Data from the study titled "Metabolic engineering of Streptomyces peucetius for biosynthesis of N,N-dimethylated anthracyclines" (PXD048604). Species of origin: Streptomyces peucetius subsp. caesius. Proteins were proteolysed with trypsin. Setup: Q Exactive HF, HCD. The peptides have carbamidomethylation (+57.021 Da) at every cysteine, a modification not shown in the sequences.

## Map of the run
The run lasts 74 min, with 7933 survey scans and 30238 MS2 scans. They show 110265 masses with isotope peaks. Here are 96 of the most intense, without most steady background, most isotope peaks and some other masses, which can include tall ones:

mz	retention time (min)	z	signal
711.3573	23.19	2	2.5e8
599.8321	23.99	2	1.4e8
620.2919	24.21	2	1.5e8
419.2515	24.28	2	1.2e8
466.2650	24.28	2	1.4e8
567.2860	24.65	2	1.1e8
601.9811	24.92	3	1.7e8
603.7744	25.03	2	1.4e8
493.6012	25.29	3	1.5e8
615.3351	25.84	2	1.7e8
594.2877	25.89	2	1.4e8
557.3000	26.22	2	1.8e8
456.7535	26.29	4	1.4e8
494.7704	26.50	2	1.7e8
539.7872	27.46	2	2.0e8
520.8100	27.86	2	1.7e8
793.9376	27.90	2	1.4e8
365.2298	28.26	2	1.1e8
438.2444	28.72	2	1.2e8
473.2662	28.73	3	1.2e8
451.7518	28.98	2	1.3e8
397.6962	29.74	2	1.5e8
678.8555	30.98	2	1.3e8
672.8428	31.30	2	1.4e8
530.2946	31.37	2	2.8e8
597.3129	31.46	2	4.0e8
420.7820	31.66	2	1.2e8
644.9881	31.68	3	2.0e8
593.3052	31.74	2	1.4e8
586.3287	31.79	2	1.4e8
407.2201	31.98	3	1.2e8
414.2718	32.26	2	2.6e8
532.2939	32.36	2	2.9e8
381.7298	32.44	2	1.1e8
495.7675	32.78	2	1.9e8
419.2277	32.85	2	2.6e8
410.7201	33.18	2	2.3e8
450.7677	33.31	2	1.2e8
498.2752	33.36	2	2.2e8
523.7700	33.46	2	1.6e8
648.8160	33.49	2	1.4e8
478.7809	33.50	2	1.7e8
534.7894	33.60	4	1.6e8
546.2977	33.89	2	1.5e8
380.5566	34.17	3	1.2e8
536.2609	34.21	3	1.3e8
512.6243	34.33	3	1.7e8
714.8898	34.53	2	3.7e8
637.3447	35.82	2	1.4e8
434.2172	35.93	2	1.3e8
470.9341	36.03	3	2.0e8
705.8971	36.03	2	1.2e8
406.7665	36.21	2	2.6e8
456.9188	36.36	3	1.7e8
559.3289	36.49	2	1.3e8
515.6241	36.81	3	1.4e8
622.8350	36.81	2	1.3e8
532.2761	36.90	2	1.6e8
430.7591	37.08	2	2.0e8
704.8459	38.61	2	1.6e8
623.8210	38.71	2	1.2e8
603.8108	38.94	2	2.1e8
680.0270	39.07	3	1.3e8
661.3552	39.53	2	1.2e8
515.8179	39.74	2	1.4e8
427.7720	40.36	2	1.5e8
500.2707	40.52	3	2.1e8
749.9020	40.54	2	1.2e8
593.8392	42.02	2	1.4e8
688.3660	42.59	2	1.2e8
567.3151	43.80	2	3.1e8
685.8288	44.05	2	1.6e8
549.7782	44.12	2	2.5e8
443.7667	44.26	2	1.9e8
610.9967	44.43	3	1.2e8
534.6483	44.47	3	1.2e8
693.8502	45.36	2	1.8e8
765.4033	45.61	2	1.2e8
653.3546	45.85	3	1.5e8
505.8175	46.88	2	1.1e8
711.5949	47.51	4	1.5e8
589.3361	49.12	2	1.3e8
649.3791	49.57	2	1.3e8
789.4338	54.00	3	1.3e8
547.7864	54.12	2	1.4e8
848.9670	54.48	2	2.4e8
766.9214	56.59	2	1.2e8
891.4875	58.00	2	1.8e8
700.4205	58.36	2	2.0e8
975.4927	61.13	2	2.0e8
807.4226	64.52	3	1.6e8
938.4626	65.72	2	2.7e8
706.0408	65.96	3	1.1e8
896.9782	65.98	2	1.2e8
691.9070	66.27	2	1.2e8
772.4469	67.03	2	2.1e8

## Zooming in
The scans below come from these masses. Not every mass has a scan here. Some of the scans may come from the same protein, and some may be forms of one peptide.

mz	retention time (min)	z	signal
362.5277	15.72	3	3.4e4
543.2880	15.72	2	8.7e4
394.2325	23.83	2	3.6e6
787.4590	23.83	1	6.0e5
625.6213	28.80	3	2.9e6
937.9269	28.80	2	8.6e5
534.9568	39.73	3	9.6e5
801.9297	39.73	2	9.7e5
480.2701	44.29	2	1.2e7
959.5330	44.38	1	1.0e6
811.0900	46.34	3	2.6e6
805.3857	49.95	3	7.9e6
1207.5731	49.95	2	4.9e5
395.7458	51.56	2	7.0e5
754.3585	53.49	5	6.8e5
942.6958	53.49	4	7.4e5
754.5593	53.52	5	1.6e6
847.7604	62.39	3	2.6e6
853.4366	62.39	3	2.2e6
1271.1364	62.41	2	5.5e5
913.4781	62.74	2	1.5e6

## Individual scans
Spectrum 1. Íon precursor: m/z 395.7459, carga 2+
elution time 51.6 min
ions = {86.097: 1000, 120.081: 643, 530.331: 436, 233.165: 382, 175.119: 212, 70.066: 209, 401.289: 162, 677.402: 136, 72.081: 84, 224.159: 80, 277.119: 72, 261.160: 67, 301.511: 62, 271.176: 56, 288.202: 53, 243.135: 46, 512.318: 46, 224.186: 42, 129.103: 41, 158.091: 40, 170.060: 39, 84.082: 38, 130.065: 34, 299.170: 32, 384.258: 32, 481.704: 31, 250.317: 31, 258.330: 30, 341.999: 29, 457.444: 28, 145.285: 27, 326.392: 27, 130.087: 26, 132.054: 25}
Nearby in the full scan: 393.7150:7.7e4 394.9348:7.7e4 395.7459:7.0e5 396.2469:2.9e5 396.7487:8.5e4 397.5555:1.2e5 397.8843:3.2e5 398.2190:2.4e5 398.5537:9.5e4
Annotation: no ion series assigned
Candidate: unassigned

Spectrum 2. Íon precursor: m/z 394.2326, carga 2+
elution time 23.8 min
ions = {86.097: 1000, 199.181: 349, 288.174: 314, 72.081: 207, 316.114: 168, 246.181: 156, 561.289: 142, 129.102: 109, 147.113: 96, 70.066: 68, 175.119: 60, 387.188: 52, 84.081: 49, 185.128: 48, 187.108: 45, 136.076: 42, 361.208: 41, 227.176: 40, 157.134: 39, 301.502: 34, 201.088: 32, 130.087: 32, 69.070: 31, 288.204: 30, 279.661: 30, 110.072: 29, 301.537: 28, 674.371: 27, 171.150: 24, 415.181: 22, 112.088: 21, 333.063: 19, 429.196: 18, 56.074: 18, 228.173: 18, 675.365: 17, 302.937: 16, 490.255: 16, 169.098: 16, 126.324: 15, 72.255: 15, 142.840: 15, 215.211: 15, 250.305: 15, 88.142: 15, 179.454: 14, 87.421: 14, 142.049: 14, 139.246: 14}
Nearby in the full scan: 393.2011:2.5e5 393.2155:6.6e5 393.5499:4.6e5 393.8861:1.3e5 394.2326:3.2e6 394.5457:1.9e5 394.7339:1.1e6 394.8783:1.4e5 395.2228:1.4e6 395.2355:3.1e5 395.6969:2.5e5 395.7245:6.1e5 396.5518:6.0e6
Annotation: {"y1": 147.113, "y2": 246.181, "y3": 361.208, "y4": 490.255, "y5": 561.289, "y6": 674.371, "b2": 227.176, "y1-18": 129.102, "y1-17": 130.087, "y2-18": 228.173, "a2": 199.181, "int. IA-28": 157.134, "int. IA": 185.128, "int. AE": 201.088, "int. AED": 316.114, "int. AEDV": 415.181, "int. IAED": 429.196, "V immonium": 72.081, "K-17 immonium": 84.081, "L/I immonium": 86.097}
Candidate: IIAEDVK (prob. 99%)

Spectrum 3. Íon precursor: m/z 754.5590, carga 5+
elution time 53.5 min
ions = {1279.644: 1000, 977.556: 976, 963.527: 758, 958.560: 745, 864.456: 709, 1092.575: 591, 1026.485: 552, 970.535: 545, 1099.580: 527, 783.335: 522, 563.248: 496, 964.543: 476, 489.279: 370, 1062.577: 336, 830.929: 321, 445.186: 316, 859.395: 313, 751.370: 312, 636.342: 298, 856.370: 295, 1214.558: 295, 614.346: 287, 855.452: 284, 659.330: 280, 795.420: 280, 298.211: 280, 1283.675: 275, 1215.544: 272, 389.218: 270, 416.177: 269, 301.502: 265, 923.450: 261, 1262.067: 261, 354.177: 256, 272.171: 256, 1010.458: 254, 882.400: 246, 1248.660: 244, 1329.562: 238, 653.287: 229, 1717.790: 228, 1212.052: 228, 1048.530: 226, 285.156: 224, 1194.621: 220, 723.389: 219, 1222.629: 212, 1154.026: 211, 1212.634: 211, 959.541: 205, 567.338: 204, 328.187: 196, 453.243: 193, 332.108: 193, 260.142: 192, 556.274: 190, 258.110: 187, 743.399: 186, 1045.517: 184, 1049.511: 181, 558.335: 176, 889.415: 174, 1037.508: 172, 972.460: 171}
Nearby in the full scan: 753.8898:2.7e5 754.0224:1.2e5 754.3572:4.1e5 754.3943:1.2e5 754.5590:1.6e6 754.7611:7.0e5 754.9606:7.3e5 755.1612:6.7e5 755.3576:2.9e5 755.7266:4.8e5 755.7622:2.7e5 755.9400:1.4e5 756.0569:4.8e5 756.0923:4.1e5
Annotation: {"y6": 659.330, "y9": 1026.485, "b3": 328.187, "b5": 556.274, "b8": 856.370, "y16-18^2": 923.450, "y17-17^2": 972.460, "b6-17": 653.287}
Candidate: VDLNNNADFTDDTLMKPYKN[+0.9840]GFQVGYFGKDDPK selected as M+1 (prob. 55%)

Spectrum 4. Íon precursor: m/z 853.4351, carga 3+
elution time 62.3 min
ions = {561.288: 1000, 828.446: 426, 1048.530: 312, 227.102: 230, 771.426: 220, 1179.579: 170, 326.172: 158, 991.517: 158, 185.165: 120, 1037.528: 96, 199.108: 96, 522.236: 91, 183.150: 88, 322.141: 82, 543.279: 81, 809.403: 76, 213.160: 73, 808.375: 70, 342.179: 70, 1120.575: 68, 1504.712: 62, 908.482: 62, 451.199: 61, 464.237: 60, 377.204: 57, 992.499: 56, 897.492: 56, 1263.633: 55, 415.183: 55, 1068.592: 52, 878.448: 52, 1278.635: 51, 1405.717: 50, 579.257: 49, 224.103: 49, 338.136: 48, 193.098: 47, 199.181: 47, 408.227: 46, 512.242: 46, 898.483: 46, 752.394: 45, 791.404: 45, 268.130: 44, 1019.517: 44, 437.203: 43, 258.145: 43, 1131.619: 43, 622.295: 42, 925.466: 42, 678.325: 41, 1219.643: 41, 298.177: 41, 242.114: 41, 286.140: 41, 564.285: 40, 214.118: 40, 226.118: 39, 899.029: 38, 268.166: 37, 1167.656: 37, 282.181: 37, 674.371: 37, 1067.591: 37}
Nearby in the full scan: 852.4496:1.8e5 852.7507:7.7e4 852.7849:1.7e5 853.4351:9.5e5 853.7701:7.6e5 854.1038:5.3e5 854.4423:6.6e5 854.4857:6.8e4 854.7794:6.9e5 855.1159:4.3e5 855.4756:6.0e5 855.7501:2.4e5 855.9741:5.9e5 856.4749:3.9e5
Annotation: {"y3": 377.204, "y4": 464.237, "y5": 561.288, "y6": 674.371, "y7": 771.426, "y8": 828.446, "y9": 991.517, "y10": 1048.530, "b2": 213.160, "b7": 752.394, "b8": 809.403, "b9": 908.482, "b10": 1037.528, "b12": 1263.633, "y2-18": 258.145, "y5-18": 543.279, "b3-18": 282.181, "b8-18": 791.404, "b10-18": 1019.517, "a2": 185.165, "int. EP-28": 199.108, "int. EP": 227.102, "int. GVE-18": 268.130, "int. GPI": 268.166, "int. GVE": 286.140, "int. IPS": 298.177, "int. SYA": 322.141, "int. VEP": 326.172, "int. PSTE": 415.183}
Candidate: LVSYAFAGVEPEVM[+15.9949]GYGPIPSTEK selected as M+1 (prob. 80%) / LVSYAFAGVEP[+15.9949]EVMGYGPIPSTEK selected as M+1 (prob. 10%)
The peaks do not settle the modification site.

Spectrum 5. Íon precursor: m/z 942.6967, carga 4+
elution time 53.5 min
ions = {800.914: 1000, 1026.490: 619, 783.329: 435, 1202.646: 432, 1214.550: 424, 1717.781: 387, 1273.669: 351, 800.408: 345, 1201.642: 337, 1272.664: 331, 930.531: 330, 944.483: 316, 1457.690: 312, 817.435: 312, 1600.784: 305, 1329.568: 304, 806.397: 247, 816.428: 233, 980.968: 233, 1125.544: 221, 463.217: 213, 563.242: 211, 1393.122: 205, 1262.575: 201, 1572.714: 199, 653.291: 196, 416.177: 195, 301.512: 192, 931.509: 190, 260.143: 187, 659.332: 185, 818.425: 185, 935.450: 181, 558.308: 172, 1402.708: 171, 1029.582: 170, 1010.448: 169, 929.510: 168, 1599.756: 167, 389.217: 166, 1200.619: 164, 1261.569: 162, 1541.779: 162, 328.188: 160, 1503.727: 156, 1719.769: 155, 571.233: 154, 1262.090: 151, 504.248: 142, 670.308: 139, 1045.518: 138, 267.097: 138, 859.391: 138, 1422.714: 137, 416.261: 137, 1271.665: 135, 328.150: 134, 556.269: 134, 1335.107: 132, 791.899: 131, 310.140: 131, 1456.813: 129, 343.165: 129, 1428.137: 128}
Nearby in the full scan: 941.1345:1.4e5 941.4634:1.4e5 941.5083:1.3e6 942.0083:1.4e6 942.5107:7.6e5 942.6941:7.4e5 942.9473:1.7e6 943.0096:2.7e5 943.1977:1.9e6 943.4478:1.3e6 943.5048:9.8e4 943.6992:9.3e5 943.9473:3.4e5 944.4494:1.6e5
Annotation: {"y6": 659.332, "y7": 806.397, "y9": 1026.490, "y10": 1125.544, "y13": 1457.690, "y14": 1572.714, "y17^2": 980.968, "b3": 328.188, "b5": 556.269, "b6": 670.308, "b6-17": 653.291}
Candidate: VDLNNNADFTDDTLMKPYKN[+0.9840]GFQVGYFGKDDPK (prob. 90%)

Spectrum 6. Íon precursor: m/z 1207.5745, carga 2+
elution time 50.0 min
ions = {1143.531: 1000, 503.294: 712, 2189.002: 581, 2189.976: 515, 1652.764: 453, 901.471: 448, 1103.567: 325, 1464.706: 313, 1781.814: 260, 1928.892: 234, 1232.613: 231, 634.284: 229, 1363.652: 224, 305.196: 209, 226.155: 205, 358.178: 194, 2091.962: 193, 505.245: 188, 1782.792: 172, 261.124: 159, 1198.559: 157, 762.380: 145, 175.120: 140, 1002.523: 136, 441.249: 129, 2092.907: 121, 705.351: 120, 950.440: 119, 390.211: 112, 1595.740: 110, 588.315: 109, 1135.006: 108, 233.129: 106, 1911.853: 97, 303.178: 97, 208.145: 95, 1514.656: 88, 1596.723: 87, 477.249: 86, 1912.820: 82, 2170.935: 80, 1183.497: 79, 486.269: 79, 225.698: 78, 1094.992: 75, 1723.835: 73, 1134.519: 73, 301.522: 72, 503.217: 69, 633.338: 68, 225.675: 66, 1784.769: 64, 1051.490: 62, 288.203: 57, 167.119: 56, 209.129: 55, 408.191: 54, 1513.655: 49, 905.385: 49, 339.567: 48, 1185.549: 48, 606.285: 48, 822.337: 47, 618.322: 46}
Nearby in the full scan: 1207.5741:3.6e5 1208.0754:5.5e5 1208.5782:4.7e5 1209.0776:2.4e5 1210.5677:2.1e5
Annotation: {"y1": 175.120, "y3": 303.178, "y4": 390.211, "y5": 503.294, "y6": 618.322, "y9": 901.471, "y10": 1002.523, "y11": 1103.567, "y12": 1232.613, "y13": 1363.652, "y14": 1464.706, "y15": 1595.740, "y16": 1652.764, "y17": 1781.814, "y18": 1928.892, "y19": 2091.962, "y20": 2189.002, "y20^2": 1094.992, "y21^2": 1143.531, "b2": 226.155, "b4": 486.269, "b5": 633.338, "b6": 762.380, "b8": 950.440, "b9": 1051.490, "b13": 1513.655, "b17": 1911.853, "y21-18^2": 1134.519, "y21-17^2": 1135.006, "b2-18": 208.145, "b2-17": 209.129, "b3-18": 305.196, "parent-18^2": 1198.559, "int. PY-28": 233.129, "int. PY": 261.124, "int. PPY": 358.178, "int. PYF": 408.191, "int. PPYF": 505.245, "int. PPYFE": 634.284, "b13 isotope": 1514.656}
Candidate: KPPYFEGMTMETTP[+15.9949]VADISGAR (prob. 99%)

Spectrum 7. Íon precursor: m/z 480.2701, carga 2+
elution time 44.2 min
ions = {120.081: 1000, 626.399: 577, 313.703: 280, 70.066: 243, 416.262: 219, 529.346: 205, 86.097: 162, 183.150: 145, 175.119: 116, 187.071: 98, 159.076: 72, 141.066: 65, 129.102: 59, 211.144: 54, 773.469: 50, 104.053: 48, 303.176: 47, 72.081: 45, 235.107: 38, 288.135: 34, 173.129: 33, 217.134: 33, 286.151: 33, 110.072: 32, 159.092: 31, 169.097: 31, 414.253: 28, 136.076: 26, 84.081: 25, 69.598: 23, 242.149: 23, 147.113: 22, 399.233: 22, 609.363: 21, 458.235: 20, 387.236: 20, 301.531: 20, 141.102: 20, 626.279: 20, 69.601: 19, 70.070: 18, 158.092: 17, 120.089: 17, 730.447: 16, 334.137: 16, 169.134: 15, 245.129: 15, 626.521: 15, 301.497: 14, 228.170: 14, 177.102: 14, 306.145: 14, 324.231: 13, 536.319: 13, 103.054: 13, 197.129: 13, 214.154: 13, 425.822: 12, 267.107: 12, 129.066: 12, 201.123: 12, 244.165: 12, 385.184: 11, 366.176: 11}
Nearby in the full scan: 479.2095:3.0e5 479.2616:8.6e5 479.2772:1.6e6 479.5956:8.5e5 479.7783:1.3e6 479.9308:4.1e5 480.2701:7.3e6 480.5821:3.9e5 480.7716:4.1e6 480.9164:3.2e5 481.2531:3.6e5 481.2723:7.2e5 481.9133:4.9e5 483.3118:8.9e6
Annotation: {"y1": 175.119, "y2": 303.176, "y3": 416.262, "y4": 529.346, "y5": 626.399, "y5^2": 313.703, "y6": 773.469, "y6^2": 387.236, "b2": 187.071, "b3": 334.137, "y1-17": 158.092, "y2-17": 286.151, "y3-17": 399.233, "a2": 159.076, "a3": 306.145, "int. PI-28": 183.150, "int. PI": 211.144, "int. LQ-28": 214.154, "int. FP-28": 217.134, "int. LQ": 242.149, "int. FP": 245.129, "int. PIL": 324.231, "P immonium": 70.066, "L/I immonium": 86.097, "F immonium": 120.081}
Candidate: ADFPILQR (prob. 99%)

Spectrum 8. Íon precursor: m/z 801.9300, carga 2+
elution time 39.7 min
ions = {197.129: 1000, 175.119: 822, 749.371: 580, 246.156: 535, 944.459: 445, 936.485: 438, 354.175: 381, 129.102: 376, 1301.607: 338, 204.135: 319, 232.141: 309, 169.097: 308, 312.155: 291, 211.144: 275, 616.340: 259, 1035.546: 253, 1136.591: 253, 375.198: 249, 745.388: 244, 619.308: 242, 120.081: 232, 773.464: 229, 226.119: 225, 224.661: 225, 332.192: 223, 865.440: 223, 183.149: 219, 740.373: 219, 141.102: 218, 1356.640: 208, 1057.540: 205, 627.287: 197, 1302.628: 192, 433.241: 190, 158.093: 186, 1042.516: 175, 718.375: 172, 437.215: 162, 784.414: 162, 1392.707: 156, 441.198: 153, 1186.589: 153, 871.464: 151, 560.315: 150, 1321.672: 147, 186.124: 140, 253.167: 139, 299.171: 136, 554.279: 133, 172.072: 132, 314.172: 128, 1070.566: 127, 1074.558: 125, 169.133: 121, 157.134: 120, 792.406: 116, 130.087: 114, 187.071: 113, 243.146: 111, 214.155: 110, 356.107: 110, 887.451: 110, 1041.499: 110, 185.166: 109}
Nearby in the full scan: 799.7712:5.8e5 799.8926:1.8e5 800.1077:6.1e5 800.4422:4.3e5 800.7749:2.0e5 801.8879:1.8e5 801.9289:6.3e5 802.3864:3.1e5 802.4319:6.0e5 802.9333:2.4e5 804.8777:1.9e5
Annotation: {"y2": 204.135, "y4": 332.192, "y5": 433.241, "y7": 619.308, "y8": 718.375, "y9": 865.440, "y10": 936.485, "y11": 1035.546, "y12": 1136.591, "y14": 1321.672, "y15": 1392.707, "y16^2": 745.388, "b2": 211.144, "y1-18": 129.102, "y1-17": 130.087, "y2-18": 186.124, "a2": 183.149, "int. PAG": 226.119, "int. PAGQ": 354.175, "F immonium": 120.081}
Candidate: IPAGQTVAFVGETGAGK (prob. 99%)
Source protein: ABC transporter ATP-binding protein/permease (OGH68_12480, A0ABY6I5E4)

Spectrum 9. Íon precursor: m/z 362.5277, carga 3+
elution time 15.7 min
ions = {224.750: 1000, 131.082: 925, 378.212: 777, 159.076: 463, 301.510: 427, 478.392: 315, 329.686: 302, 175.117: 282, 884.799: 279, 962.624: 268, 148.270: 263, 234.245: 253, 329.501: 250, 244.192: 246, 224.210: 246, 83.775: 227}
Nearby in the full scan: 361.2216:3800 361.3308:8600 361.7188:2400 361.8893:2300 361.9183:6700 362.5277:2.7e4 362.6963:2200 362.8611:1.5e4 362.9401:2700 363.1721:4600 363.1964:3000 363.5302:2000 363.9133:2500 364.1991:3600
Annotation: {"y1": 175.117, "y5^2": 329.686, "y6^2": 378.212, "b2": 159.076, "a2": 131.082}
Candidate: SAATPPTERR (prob. 90%)

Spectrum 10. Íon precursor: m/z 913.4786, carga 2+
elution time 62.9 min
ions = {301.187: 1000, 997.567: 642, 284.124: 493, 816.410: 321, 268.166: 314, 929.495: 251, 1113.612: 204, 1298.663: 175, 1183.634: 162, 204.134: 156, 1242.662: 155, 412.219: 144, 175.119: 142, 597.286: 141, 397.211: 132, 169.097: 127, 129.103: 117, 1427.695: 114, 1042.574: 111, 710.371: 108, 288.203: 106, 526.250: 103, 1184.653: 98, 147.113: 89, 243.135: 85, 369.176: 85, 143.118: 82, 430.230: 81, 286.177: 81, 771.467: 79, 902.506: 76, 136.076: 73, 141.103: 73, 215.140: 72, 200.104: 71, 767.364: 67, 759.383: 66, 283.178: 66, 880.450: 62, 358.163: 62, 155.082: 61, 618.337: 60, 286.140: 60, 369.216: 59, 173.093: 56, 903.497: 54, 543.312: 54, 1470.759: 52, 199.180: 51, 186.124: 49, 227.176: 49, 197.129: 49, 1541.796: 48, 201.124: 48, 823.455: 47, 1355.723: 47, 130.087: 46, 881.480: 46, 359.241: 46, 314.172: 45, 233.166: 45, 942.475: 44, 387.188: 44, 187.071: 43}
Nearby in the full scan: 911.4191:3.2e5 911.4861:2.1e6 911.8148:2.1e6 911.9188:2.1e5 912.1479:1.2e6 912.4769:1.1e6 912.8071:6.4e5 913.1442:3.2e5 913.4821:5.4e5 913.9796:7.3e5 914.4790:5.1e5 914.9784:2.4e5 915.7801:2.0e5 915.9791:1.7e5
Annotation: {"y1": 175.119, "y3": 359.241, "y7": 771.467, "y9": 997.567, "y11": 1183.634, "y12": 1298.663, "y13": 1427.695, "b2": 173.093, "b3": 286.177, "b2-18": 155.082, "b3-18": 268.166, "int. GEP": 284.124, "int. ELA": 314.172, "int. LED": 358.163, "int. PEGL": 397.211}
Candidate: ATLLEDGEPEGLLELAR (prob. 90%)

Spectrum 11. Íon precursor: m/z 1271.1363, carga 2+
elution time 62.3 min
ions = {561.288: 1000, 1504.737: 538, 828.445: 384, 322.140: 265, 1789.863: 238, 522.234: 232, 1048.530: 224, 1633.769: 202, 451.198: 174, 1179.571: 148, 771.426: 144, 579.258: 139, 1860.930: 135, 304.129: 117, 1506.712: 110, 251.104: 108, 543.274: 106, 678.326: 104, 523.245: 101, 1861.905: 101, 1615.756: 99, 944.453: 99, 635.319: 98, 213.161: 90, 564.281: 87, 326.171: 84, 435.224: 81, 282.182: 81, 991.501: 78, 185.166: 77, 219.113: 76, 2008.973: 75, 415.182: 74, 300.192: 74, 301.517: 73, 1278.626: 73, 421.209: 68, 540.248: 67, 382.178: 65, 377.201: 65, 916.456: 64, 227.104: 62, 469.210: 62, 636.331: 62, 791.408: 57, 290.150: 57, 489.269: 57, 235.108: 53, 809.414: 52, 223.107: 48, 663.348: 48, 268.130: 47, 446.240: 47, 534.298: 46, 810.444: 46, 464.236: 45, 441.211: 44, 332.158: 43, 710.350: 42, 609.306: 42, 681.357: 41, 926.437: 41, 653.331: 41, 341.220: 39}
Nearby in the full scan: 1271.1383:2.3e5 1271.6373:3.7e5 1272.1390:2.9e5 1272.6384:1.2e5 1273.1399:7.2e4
Annotation: {"y3": 377.201, "y4": 464.236, "y5": 561.288, "y7": 771.426, "y8": 828.445, "y9": 991.501, "y10": 1048.530, "y11": 1179.571, "y12": 1278.626, "y14": 1504.737, "y15": 1633.769, "y17": 1789.863, "y18": 1860.930, "b2": 213.161, "b3": 300.192, "b5": 534.298, "b6": 681.357, "b8": 809.414, "y5-18": 543.274, "y8-18": 810.444, "y15-18": 1615.756, "b3-18": 282.182, "b6-18": 663.348, "b8-18": 791.408, "a2": 185.166, "int. AF": 219.113, "int. SY-28": 223.107, "int. EP": 227.104, "int. YA": 235.108, "int. SY": 251.104, "int. AFA": 290.150, "int. SYA-18": 304.129, "int. SYA": 322.140, "int. VEP": 326.171, "int. YAF": 382.178, "int. PSTE": 415.182, "int. VSYA": 421.209, "int. VMGY": 451.198, "int. SYAF": 469.210}
Candidate: LVSYAFAGVEPEVMGYGPIPSTEK (prob. 99%)

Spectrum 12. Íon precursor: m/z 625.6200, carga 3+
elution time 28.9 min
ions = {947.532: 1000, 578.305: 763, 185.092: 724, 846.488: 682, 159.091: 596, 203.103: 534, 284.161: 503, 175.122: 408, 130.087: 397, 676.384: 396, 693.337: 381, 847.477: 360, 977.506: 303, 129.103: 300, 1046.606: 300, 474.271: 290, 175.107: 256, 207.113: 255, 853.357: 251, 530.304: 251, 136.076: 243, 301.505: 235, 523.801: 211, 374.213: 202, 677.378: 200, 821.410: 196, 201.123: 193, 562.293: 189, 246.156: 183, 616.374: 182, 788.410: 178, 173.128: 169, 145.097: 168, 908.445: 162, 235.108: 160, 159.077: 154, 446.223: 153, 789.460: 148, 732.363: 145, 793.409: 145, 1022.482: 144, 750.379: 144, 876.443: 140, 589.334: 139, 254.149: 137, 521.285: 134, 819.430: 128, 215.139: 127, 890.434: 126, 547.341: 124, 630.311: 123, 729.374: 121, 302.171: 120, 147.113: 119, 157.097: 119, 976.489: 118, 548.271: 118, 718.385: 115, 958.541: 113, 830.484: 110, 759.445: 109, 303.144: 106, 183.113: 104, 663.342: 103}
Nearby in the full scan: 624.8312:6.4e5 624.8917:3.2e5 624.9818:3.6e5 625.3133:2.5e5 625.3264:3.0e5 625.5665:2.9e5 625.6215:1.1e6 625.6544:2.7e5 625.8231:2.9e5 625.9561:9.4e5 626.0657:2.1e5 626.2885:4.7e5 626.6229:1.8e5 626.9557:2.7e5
Annotation: {"y1": 175.122, "y2": 246.156, "y3": 374.213, "y4": 521.285, "y5": 578.305, "y6": 693.337, "y7": 853.357, "b4": 562.293, "b5": 663.342, "b6": 750.379, "b7": 821.410, "b8": 908.445, "b9": 1022.482, "b2-17": 303.144, "b6-18": 732.363, "b8-18": 890.434, "b8-17^2": 446.223, "int. LTS-18": 284.161, "int. LTS": 302.171, "Y immonium": 136.076}
Candidate: YRELTSASNCDGFQAR (prob. 99%)

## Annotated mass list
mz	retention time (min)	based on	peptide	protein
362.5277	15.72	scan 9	SAATPPTERR	-
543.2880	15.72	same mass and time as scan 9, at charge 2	SAATPPTERR	-
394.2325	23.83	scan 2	IIAEDVK	-
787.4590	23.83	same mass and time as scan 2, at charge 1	IIAEDVK	-
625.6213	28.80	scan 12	YRELTSASNCDGFQAR	-
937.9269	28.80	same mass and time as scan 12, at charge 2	YRELTSASNCDGFQAR	-
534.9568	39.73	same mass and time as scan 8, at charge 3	IPAGQTVAFVGETGAGK	ABC transporter ATP-binding protein/permease (A0ABY6I5E4)
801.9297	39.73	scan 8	IPAGQTVAFVGETGAGK	ABC transporter ATP-binding protein/permease (A0ABY6I5E4)
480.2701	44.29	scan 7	ADFPILQR	-
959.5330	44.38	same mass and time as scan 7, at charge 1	ADFPILQR	-
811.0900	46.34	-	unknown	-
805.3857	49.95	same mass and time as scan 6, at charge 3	KPPYFEGMTMETTP[+15.9949]VADISGAR	-
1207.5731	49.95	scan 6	KPPYFEGMTMETTP[+15.9949]VADISGAR	-
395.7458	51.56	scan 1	unknown	-
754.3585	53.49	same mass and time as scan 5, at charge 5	VDLNNNADFTDDTLMKPYKN[+0.9840]GFQVGYFGKDDPK	-
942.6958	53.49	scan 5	VDLNNNADFTDDTLMKPYKN[+0.9840]GFQVGYFGKDDPK	-
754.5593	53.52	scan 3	VDLNNNADFTDDTLMKPYKN[+0.9840]GFQVGYFGKDDPK selected as M+1 (uncertain)	-
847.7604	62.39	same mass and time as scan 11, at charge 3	LVSYAFAGVEPEVMGYGPIPSTEK	-
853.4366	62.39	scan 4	LVSYAFAGVEPEVM[+15.9949]GYGPIPSTEK selected as M+1 (site uncertain)	-
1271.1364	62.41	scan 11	LVSYAFAGVEPEVMGYGPIPSTEK	-
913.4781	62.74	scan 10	ATLLEDGEPEGLLELAR	-